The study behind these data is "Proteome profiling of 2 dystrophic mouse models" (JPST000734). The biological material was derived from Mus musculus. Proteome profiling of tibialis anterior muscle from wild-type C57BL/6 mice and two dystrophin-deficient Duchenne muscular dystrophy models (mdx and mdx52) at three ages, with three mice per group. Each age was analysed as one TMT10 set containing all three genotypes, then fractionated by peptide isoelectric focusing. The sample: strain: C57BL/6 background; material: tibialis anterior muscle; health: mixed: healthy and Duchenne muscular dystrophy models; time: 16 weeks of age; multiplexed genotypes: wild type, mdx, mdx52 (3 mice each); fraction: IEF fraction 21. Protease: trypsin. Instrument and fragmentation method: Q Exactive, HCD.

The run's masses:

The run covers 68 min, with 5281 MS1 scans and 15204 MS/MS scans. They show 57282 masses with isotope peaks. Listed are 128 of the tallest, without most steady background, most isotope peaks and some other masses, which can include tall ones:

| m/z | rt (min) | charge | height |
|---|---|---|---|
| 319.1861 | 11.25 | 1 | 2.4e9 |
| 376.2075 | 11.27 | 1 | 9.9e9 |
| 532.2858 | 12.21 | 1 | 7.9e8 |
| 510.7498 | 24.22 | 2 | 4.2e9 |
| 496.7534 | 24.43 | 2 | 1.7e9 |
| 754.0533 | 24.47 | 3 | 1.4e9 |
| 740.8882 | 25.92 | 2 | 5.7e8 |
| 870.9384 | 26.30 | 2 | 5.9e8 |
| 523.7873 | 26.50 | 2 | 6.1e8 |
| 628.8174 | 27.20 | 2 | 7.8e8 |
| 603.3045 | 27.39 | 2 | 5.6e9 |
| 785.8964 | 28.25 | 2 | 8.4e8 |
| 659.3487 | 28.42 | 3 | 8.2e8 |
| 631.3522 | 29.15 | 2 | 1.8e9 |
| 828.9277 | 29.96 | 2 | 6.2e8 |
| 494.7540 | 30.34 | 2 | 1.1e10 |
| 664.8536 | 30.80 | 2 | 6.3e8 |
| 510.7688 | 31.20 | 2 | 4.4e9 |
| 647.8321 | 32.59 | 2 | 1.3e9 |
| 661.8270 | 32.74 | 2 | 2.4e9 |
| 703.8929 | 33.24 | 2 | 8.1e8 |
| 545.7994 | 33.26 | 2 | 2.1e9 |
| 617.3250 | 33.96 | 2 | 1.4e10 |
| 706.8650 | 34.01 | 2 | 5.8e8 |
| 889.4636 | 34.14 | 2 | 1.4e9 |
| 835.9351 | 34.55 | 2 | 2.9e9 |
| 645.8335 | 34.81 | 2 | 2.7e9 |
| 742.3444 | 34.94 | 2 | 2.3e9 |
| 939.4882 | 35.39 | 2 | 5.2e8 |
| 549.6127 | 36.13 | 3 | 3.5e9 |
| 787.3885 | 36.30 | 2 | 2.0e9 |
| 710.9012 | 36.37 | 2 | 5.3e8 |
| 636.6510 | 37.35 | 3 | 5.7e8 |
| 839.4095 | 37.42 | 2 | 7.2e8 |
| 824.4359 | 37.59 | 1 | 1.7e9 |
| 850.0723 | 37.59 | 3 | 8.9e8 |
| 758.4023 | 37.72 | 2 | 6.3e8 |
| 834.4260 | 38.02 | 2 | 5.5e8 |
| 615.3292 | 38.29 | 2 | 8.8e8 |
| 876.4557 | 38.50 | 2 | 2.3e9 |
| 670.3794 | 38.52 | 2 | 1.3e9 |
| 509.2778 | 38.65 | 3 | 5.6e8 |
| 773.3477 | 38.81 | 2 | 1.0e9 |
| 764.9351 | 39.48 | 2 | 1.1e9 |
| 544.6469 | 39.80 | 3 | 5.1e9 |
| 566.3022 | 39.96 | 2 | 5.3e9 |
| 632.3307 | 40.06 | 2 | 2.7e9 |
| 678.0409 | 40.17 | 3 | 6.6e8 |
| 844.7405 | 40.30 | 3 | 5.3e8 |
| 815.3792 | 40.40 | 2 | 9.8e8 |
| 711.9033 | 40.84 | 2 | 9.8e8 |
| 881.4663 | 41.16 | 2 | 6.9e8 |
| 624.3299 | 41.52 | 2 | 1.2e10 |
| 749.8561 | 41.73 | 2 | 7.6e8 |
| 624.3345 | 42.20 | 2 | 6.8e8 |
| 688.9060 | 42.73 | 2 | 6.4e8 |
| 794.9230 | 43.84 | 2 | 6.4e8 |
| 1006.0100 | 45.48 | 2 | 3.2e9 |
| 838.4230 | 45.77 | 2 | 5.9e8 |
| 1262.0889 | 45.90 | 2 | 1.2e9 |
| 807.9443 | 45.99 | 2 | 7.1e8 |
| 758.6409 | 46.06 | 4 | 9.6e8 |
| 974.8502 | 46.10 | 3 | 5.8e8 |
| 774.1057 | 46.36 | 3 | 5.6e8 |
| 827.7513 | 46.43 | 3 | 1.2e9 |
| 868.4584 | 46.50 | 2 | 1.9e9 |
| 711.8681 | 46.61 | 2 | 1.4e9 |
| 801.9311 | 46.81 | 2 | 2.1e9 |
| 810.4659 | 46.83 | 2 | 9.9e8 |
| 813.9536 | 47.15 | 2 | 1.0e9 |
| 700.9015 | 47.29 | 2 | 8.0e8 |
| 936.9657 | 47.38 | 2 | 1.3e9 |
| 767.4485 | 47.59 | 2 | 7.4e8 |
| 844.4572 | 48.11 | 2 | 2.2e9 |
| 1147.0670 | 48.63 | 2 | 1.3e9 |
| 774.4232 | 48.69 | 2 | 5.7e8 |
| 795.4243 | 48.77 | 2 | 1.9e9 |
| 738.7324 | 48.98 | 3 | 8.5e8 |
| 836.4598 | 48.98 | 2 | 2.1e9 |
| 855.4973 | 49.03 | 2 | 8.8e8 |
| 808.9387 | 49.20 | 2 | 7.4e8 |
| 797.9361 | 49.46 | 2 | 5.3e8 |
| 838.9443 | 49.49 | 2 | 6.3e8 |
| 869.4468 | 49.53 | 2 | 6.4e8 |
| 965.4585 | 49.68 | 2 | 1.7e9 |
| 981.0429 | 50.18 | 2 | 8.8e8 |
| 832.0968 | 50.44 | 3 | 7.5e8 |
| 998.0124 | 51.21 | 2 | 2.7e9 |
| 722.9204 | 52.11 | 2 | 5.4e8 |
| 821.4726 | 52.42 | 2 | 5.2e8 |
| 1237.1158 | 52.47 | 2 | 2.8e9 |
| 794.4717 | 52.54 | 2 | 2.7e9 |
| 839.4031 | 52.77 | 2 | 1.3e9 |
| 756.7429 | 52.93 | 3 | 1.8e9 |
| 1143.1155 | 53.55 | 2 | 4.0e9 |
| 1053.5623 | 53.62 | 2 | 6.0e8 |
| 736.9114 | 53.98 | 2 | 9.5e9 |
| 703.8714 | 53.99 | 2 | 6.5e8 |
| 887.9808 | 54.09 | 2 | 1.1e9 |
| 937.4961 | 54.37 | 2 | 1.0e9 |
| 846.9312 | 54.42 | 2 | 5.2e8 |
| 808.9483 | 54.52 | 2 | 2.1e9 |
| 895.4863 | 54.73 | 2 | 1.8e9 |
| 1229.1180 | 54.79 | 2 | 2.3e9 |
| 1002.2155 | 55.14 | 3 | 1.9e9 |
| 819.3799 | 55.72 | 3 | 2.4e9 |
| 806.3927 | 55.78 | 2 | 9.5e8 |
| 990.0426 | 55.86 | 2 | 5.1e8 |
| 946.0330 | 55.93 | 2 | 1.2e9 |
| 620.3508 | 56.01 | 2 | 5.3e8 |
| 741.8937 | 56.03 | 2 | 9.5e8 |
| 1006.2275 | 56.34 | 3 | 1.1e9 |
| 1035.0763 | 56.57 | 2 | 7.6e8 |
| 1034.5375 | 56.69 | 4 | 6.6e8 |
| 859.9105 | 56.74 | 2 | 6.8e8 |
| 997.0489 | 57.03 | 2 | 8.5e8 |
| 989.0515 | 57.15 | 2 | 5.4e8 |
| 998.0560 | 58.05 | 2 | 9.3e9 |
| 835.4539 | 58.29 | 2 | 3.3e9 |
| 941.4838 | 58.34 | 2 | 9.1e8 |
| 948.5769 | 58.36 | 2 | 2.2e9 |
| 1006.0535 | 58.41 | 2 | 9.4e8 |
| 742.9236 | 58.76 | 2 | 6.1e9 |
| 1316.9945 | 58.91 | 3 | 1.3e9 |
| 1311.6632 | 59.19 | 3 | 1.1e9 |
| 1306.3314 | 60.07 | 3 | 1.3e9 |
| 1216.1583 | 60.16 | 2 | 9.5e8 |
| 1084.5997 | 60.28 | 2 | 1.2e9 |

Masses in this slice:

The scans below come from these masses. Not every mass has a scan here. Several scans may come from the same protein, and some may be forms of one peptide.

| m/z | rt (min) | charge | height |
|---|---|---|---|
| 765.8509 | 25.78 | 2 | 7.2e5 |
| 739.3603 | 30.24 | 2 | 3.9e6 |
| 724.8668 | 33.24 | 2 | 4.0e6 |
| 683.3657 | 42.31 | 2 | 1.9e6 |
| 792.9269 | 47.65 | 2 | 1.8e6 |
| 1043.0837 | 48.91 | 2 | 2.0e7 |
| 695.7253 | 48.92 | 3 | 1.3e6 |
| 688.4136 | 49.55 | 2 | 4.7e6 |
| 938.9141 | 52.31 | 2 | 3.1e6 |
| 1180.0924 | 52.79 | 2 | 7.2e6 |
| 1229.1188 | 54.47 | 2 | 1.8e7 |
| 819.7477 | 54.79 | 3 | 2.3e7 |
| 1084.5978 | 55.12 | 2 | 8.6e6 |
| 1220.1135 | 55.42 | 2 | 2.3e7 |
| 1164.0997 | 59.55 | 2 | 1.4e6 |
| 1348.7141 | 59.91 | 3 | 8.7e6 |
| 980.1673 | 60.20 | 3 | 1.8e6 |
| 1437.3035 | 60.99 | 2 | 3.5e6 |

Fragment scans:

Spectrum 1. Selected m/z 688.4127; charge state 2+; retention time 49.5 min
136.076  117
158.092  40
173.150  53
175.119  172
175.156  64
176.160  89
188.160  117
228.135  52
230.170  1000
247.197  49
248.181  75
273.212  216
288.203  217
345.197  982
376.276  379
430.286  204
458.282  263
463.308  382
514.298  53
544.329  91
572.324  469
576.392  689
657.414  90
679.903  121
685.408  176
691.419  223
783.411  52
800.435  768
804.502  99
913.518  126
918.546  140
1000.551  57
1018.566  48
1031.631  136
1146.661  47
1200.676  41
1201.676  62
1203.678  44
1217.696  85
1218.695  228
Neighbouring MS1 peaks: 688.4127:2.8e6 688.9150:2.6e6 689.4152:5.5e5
Identified fragments: 228.135 (internal-LN), 230.170 (intact tag), 345.197 (b1), 376.276 (y1), 430.286 (a2), 458.282 (b2), 463.308 (y2), 544.329 (a3), 572.324 (b3), 576.392 (y3), 657.414 (a4), 679.903 (parent-NH3^2+), 685.408 (b4), 691.419 (y4), 783.411 (b5-NH3), 800.435 (b5), 804.502 (y5), 913.518 (b6), 918.546 (y6), 1000.551 (b7), 1031.631 (y7)
Plausible peptides:
1. (+229.16)-DLNLDLSK(+229.16) | confident

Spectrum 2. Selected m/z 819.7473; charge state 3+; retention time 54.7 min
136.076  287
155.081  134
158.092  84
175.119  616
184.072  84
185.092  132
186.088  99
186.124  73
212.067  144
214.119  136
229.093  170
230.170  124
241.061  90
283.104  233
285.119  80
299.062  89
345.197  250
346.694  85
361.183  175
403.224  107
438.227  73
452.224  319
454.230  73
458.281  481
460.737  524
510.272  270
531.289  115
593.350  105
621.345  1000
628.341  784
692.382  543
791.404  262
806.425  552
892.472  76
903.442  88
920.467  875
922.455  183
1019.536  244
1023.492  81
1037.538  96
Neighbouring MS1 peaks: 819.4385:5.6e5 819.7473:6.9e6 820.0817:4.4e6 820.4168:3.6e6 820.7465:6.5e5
Identified fragments: 136.076 (Y immonium), 155.081 (internal-PG), 158.092 (y1-NH3), 175.119 (y1), 186.088 (internal-AN), 186.124 (internal-NV-CO), 214.119 (internal-NV), 229.093 (internal-NN), 230.170 (intact tag), 345.197 (b1), 361.183 (y3), 454.230 (internal-PGIAD), 458.281 (b2), 531.289 (y5), 593.350 (a3), 621.345 (b3), 628.341 (y6), 692.382 (b4), 791.404 (y7), 806.425 (b5), 892.472 (a6), 903.442 (b6-NH3), 920.467 (b6), 1019.536 (b7), 1023.492 (y9)
Plausible peptides:
1. (+229.16)-DLYANNVLSGGTTMYPGIADR | confident

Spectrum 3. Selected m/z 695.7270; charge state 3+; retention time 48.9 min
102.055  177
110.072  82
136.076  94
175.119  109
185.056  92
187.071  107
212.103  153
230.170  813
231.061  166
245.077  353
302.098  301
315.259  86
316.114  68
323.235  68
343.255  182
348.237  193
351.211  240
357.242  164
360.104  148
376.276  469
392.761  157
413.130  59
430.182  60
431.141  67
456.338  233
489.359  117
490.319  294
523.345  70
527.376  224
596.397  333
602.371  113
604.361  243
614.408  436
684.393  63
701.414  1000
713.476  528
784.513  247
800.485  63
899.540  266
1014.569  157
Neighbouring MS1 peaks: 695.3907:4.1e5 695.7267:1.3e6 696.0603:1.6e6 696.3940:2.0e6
Identified fragments: 102.055 (E immonium), 187.071 (internal-AD), 212.103 (internal-PN), 230.170 (intact tag), 231.061 (internal-DD), 245.077 (internal-DE), 302.098 (internal-ADD), 315.259 (a1), 316.114 (internal-DEA), 343.255 (b1), 351.211 (y4^2+), 360.104 (internal-DDE), 376.276 (y1), 431.141 (internal-ADDE), 456.338 (b2), 490.319 (y2), 527.376 (b3), 596.397 (b4-H2O), 604.361 (y3), 614.408 (b4), 684.393 (y4-NH3), 701.414 (y4), 713.476 (b5), 784.513 (b6), 800.485 (y5), 899.540 (b7), 1014.569 (b8)
Plausible peptides:
1. (+229.16)-LIASVADDEAAVPNNK(+229.16) | confident

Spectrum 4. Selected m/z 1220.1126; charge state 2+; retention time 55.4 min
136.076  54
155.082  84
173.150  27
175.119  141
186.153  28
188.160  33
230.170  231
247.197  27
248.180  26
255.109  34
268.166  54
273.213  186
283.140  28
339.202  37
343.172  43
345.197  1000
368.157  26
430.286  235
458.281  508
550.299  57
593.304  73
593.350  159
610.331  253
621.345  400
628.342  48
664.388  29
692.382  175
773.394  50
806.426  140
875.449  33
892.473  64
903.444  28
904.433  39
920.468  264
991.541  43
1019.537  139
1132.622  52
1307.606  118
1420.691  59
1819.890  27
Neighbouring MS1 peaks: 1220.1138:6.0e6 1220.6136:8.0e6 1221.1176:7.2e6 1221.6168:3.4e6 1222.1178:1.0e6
Relative to scan 2, this peptide measures about 18.01 Da lighter. The peaks in common include scan 2's b1, b2, b3, b4, b5, b6, b7 and y1. Shifted by that mass: that scan's y3 to 343.172, y6 to 610.331, y7 to 773.394.
Identified fragments: 136.076 (Y immonium), 155.082 (internal-PG), 175.119 (y1), 230.170 (intact tag), 255.109 (y2-NH3), 268.166 (internal-PGI), 339.202 (internal-PGIA), 343.172 (y3), 345.197 (b1), 430.286 (a2), 458.281 (b2), 593.304 (y6-NH3), 593.350 (a3), 610.331 (y6), 621.345 (b3), 664.388 (a4), 692.382 (b4), 773.394 (y7), 806.426 (b5), 892.473 (a6), 903.444 (b6-NH3), 904.433 (y8), 920.468 (b6), 991.541 (a7), 1019.537 (b7), 1132.622 (b8), 1307.606 (y13), 1420.691 (y14)
Plausible peptides:
1. (+229.16)-DLYANNVLSGGTTMYPGIAD(-18.01)R | probable

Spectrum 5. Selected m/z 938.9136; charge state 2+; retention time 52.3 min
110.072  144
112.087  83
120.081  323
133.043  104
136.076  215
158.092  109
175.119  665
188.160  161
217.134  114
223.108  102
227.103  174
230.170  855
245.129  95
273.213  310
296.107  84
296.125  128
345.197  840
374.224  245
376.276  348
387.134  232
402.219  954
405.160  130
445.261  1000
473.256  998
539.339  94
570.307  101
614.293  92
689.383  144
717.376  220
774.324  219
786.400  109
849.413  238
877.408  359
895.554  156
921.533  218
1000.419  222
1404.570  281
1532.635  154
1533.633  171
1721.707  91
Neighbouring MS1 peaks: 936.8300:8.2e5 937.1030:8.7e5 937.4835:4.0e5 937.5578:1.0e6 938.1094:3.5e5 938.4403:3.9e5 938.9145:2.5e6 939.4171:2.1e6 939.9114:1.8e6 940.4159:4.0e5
Identified fragments: 112.087 (R-NH3 immonium), 120.081 (F immonium), 133.043 (C(cam) immonium), 136.076 (Y immonium), 158.092 (y1-NH3), 175.119 (y1), 217.134 (internal-PF-CO), 227.103 (internal-PE), 230.170 (intact tag), 245.129 (internal-PF), 345.197 (b1), 374.224 (a2), 387.134 (internal-C(+57.02)PE), 402.219 (b2), 405.160 (internal-PFC(+57.02)), 445.261 (a3), 473.256 (b3), 570.307 (b4), 614.293 (y4), 689.383 (a5), 717.376 (b5), 774.324 (y5), 849.413 (a6), 877.408 (b6), 1000.419 (y7), 1404.570 (y10), 1532.635 (y12), 1533.633 (y12 isotope)
Plausible peptides:
1. (+229.16)-DGAPFC(+57.02)PEC(+57.02)YFER | confident

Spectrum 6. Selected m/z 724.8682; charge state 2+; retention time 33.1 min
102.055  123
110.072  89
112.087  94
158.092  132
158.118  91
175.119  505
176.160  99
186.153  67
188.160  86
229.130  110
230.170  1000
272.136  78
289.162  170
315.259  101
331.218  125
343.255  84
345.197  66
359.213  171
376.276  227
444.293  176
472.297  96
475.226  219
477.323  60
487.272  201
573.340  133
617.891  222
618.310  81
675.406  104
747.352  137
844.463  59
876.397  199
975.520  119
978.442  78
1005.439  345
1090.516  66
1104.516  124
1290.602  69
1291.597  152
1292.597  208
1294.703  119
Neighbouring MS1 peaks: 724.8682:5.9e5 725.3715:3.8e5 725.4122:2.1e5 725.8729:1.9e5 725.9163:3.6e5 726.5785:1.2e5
Identified fragments: 102.055 (E immonium), 112.087 (R-NH3 immonium), 158.092 (y1-NH3), 175.119 (y1), 229.130 (y2-NH3), 230.170 (intact tag), 331.218 (a1), 359.213 (b1), 444.293 (y4), 487.272 (b2), 573.340 (y5), 618.310 (b3), 747.352 (b4), 876.397 (b5), 1005.439 (b6), 1090.516 (y9), 1104.516 (b7)
Plausible peptides:
1. (+229.16)-EQMEEEVVAR | confident

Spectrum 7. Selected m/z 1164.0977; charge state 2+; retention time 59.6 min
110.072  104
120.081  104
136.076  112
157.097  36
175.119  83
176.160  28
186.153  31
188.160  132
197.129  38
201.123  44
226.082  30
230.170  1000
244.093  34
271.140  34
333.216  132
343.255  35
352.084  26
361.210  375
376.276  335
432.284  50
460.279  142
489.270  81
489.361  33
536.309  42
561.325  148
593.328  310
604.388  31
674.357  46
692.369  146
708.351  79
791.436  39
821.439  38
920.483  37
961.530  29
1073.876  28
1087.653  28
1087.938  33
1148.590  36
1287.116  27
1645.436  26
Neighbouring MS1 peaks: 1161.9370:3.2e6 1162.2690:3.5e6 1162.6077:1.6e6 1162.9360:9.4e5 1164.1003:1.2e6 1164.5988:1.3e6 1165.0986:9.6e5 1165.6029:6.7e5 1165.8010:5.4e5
Identified fragments: 201.123 (internal-VT), 230.170 (intact tag), 244.093 (internal-DQ), 333.216 (a1), 361.210 (b1), 376.276 (y1), 432.284 (a2), 460.279 (b2), 536.309 (y2), 561.325 (b3), 593.328 (y3), 674.357 (b4-H2O), 692.369 (b4), 708.351 (y4), 791.436 (b5), 821.439 (y5), 920.483 (b6), 1148.590 (b8)
Plausible peptides:
1. (+229.16)-MVTMVEIDQMVIDGC(+57.02)K(+229.16) | confident

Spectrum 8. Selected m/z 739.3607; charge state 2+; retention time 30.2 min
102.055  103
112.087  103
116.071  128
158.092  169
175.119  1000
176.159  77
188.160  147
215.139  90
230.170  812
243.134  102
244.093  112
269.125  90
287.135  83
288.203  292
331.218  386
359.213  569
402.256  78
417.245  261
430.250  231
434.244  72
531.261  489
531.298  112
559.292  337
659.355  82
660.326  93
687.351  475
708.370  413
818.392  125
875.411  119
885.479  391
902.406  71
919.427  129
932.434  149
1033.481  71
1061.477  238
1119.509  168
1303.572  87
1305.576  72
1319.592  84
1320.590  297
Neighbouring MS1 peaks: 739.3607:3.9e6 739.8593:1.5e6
Identified fragments: 102.055 (E immonium), 112.087 (R-NH3 immonium), 158.092 (y1-NH3), 175.119 (y1), 215.139 (internal-EL-CO), 230.170 (intact tag), 243.134 (internal-EL), 244.093 (internal-GGE), 287.135 (y2-NH3), 331.218 (a1), 359.213 (b1), 402.256 (a2), 417.245 (y3), 430.250 (b2), 531.298 (a3), 559.292 (b3), 659.355 (a4), 660.326 (y6), 687.351 (b4), 818.392 (b5), 875.411 (b6), 902.406 (y8-NH3), 919.427 (y8), 932.434 (b7), 1033.481 (a8), 1061.477 (b8), 1119.509 (y10)
Plausible peptides:
1. (+229.16)-EAEQMGGELER | confident

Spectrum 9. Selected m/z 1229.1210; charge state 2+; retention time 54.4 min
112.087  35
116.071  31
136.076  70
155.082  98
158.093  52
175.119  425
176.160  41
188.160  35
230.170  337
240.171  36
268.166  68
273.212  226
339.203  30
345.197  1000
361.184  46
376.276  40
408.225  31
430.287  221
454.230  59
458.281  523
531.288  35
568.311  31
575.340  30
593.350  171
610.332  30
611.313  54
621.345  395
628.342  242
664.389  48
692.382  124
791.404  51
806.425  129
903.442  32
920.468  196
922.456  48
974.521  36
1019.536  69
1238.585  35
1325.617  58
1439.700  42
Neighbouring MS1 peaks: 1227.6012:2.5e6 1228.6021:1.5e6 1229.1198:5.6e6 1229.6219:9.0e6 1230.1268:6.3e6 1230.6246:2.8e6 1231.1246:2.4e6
The same neutral mass as scan 2, at another charge and at about the same time. Shared peaks include scan 2's b5, b6, b7, y1, y3, y5, y6 and y7.
Identified fragments: 112.087 (R-NH3 immonium), 136.076 (Y immonium), 155.082 (internal-PG), 158.093 (y1-NH3), 175.119 (y1), 230.170 (intact tag), 268.166 (internal-PGI), 339.203 (internal-PGIA), 345.197 (b1), 361.184 (y3), 430.287 (a2), 454.230 (internal-PGIAD), 458.281 (b2), 531.288 (y5), 593.350 (a3), 610.332 (y6-H2O), 611.313 (y6-NH3), 621.345 (b3), 628.342 (y6), 664.389 (a4), 692.382 (b4), 791.404 (y7), 806.425 (b5), 903.442 (b6-NH3), 920.468 (b6), 1019.536 (b7), 1238.585 (y12), 1325.617 (y13)
Plausible peptides:
1. (+229.16)-DLYANNVLSGGTTMYPGIADR | confident

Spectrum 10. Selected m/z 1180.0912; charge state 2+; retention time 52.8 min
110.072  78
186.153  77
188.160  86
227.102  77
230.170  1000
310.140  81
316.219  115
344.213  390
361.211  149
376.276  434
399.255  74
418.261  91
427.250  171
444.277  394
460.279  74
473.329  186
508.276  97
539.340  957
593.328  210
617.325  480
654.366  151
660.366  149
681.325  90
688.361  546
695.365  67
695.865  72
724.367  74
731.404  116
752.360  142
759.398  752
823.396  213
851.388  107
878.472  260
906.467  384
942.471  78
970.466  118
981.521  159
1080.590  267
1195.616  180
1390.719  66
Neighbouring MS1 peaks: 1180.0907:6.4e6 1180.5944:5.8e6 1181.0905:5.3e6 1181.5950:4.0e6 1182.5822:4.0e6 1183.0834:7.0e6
Compared with scan 7, this peptide measures about 31.99 Da heavier. Recurring here: scan 7's b1, b2, y1 and y3.
Identified fragments: 230.170 (intact tag), 361.211 (b1), 376.276 (y1), 460.279 (b2), 593.328 (y3)
Plausible peptides:
1. (+229.16)-MVTM(+15.99)VEIDQM(+15.99)VIDGC(+57.02)K(+229.16) | probable

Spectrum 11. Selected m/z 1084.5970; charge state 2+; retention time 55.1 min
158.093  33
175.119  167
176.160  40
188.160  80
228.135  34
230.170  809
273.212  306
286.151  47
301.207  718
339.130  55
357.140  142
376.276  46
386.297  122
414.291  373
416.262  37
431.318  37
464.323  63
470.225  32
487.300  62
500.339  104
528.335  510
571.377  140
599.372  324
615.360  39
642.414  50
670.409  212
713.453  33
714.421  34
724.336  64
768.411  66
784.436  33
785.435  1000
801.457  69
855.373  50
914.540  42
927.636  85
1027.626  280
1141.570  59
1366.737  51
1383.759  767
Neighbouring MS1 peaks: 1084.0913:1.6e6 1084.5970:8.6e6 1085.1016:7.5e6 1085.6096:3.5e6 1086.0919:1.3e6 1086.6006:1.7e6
Identified fragments: 158.093 (y1-NH3), 175.119 (y1), 228.135 (internal-LN), 230.170 (intact tag), 273.212 (a1), 286.151 (y2-NH3), 301.207 (b1), 357.140 (internal-DPGS), 386.297 (a2), 414.291 (b2), 416.262 (y3), 470.225 (internal-PGSDL), 487.300 (y4), 500.339 (a3), 528.335 (b3), 571.377 (a4), 599.372 (b4), 615.360 (y5), 642.414 (a5), 670.409 (b5), 714.421 (y6), 768.411 (b6-NH3), 784.436 (y7-NH3), 785.435 (b6), 801.457 (y7), 914.540 (y8), 1027.626 (y9), 1141.570 (b10), 1366.737 (y13-NH3), 1383.759 (y13)
Plausible peptides:
1. (+229.16)-ALNAADPGSDLLSVQALQR | confident

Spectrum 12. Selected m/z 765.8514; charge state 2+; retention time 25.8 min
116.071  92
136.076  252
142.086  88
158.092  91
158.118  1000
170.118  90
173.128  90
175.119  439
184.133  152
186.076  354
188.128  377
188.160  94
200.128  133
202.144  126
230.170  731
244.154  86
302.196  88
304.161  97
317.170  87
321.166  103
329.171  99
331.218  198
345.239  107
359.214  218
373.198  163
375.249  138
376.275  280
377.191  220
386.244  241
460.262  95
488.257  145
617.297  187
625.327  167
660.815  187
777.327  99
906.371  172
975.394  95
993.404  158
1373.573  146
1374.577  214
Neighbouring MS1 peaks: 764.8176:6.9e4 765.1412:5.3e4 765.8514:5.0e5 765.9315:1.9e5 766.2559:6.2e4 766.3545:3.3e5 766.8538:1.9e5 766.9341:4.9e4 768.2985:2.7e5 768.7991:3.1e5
Identified fragments: 136.076 (Y immonium), 158.092 (y1-NH3), 175.119 (y1), 230.170 (intact tag), 304.161 (y5-H2O^2+), 331.218 (a1), 359.214 (b1), 460.262 (a2), 488.257 (b2), 617.297 (b3), 625.327 (y5), 777.327 (b4), 906.371 (b5), 975.394 (b6-H2O), 993.404 (b6)
Plausible peptides:
1. (+229.16)-EEEC(+57.02)ESYTVR | confident

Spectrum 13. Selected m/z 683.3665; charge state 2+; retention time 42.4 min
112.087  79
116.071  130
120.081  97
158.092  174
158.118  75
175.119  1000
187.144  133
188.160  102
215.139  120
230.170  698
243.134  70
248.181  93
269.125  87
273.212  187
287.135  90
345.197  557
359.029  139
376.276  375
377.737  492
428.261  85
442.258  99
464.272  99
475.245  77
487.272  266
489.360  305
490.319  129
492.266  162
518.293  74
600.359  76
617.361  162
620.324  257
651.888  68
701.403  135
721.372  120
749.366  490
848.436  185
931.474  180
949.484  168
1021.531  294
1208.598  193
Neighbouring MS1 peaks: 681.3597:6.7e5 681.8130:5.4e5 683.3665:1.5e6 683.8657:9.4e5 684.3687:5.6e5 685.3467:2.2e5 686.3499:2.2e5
Identified fragments: 112.087 (R-NH3 immonium), 120.081 (F immonium), 158.092 (y1-NH3), 175.119 (y1), 187.144 (internal-TL-CO), 215.139 (internal-TL), 230.170 (intact tag), 243.134 (internal-LE), 287.135 (y2-NH3), 345.197 (b1), 464.272 (a2), 492.266 (b2), 518.293 (y4), 617.361 (y5), 620.324 (b3), 721.372 (a4), 749.366 (b4), 848.436 (b5), 931.474 (b6-H2O), 949.484 (b6), 1021.531 (y8)
Plausible peptides:
1. (+229.16)-DFQEVTLER | confident

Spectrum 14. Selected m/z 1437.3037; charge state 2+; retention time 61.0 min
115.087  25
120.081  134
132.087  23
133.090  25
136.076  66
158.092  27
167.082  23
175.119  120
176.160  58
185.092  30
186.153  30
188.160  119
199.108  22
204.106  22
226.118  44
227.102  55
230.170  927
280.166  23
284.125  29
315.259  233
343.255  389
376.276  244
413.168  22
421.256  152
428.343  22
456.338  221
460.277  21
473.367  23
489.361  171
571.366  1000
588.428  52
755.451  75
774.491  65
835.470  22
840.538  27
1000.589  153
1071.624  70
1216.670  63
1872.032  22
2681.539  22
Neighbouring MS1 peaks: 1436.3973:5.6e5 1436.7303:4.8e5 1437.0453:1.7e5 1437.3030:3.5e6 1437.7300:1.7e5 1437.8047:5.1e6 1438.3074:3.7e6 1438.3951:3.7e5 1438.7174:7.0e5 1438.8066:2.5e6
Identified fragments: 120.081 (F immonium), 136.076 (Y immonium), 158.092 (y1-NH3), 167.082 (internal-PS-H2O), 175.119 (y1), 185.092 (internal-PS), 226.118 (internal-QP), 230.170 (intact tag), 315.259 (a1), 343.255 (b1), 421.256 (y3), 428.343 (a2), 456.338 (b2), 571.366 (b3), 755.451 (b5), 835.470 (y7), 1216.670 (y11)
Plausible peptides:
1. (+229.16)-LLDPSITLGQYVQPQGVTVVDFVR | probable

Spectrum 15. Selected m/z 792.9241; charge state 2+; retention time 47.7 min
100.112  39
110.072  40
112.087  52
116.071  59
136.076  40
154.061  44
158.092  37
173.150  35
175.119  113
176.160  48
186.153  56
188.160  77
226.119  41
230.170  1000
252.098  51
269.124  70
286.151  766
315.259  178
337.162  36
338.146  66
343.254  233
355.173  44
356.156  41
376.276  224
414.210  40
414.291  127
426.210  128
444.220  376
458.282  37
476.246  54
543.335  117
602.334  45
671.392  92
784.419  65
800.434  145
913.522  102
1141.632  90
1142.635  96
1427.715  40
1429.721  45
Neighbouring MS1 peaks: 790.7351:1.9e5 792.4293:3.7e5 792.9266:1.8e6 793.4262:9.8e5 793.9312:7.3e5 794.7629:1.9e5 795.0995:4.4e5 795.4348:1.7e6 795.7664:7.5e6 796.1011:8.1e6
Identified fragments: 112.087 (R-NH3 immonium), 158.092 (y1-NH3), 175.119 (y1), 230.170 (intact tag), 269.124 (y2-NH3), 286.151 (y2), 315.259 (a1), 343.254 (b1), 355.173 (y3-H2O), 356.156 (y3-NH3), 414.291 (b2), 426.210 (y4-H2O), 444.220 (y4), 543.335 (b3), 671.392 (b4), 784.419 (parent-NH3^2+), 800.434 (b5), 913.522 (b6), 1141.632 (b8), 1142.635 (b8 isotope)
Plausible peptides:
1. (+229.16)-IAEQELLDASE(-18.01)R | likely
2. (+229.16)-IAEQELLDAS(-18.01)ER | unlikely

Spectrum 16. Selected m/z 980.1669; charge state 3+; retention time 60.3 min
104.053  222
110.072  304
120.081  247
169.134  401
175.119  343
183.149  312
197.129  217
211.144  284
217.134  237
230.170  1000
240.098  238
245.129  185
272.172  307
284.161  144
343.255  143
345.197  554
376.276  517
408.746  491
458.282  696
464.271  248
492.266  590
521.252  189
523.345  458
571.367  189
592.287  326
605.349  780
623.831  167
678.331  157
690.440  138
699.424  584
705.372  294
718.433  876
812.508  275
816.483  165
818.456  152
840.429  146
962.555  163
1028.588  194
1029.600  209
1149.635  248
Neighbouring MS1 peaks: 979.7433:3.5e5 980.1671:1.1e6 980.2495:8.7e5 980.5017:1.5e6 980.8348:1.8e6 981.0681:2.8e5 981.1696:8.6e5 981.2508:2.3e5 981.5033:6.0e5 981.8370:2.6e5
Identified fragments: 104.053 (M immonium), 120.081 (F immonium), 175.119 (y1), 230.170 (intact tag), 272.172 (y2), 345.197 (b1), 408.746 (y6^2+), 464.271 (a2), 492.266 (b2), 605.349 (b3), 623.831 (y10^2+), 690.440 (a4), 718.433 (b4), 816.483 (y6), 962.555 (b6)
Plausible peptides:
1. (+229.16)-DFLLPFLEEPM(+15.99)DTE(+14.02)ADLQFRPR | unlikely
2. (+229.16)-DFLLPFLEEPM(+15.99)DTEAD(+14.02)LQFRPR | unlikely

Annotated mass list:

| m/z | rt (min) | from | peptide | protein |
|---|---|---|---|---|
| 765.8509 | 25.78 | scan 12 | (+229.16)-EEEC(+57.02)ESYTVR | Ptpra |
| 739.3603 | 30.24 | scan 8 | (+229.16)-EAEQMGGELER | Numa1 |
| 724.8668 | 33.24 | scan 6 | (+229.16)-EQMEEEVVAR | Myh14 |
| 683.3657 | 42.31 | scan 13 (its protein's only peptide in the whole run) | (+229.16)-DFQEVTLER | Ciao3 (rests on one peptide) |
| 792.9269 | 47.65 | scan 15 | (+229.16)-IAEQELLDASE(-18.01)R (site uncertain) | Myh1 (or a close relative) |
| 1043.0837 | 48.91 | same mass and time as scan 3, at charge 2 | (+229.16)-LIASVADDEAAVPNNK(+229.16) | Ldhb |
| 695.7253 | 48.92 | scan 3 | (+229.16)-LIASVADDEAAVPNNK(+229.16) | Ldhb |
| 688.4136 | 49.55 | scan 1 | (+229.16)-DLNLDLSK(+229.16) | Ndufv3 |
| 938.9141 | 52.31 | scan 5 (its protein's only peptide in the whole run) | (+229.16)-DGAPFC(+57.02)PEC(+57.02)YFER | Tgfb1i1 (rests on one peptide) |
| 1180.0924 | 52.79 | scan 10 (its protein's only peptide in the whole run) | (+229.16)-MVTM(+15.99)VEIDQM(+15.99)VIDGC(+57.02)K(+229.16) | Sms (rests on one peptide) |
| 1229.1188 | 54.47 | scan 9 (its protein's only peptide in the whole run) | (+229.16)-DLYANNVLSGGTTMYPGIADR | Acta2 (or a close relative) (rests on one peptide) |
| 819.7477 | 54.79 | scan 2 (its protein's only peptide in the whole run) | (+229.16)-DLYANNVLSGGTTMYPGIADR | Acta2 (or a close relative) (rests on one peptide) |
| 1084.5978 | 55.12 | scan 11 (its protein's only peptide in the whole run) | (+229.16)-ALNAADPGSDLLSVQALQR | Spta1 (rests on one peptide) |
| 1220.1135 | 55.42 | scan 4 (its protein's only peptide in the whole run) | (+229.16)-DLYANNVLSGGTTMYPGIAD(-18.01)R | Acta2 (or a close relative) (rests on one peptide) |
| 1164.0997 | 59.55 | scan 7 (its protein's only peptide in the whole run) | (+229.16)-MVTMVEIDQMVIDGC(+57.02)K(+229.16) | Sms (rests on one peptide) |
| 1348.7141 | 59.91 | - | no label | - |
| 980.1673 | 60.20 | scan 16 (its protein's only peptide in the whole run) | (+229.16)-DFLLPFLEEPM(+15.99)DTE(+14.02)ADLQFRPR (only a guess) | Psmd3, if the peptide is right (rests on one peptide) |
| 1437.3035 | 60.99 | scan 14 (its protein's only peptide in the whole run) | (+229.16)-LLDPSITLGQYVQPQGVTVVDFVR | Tsfm (rests on one peptide) |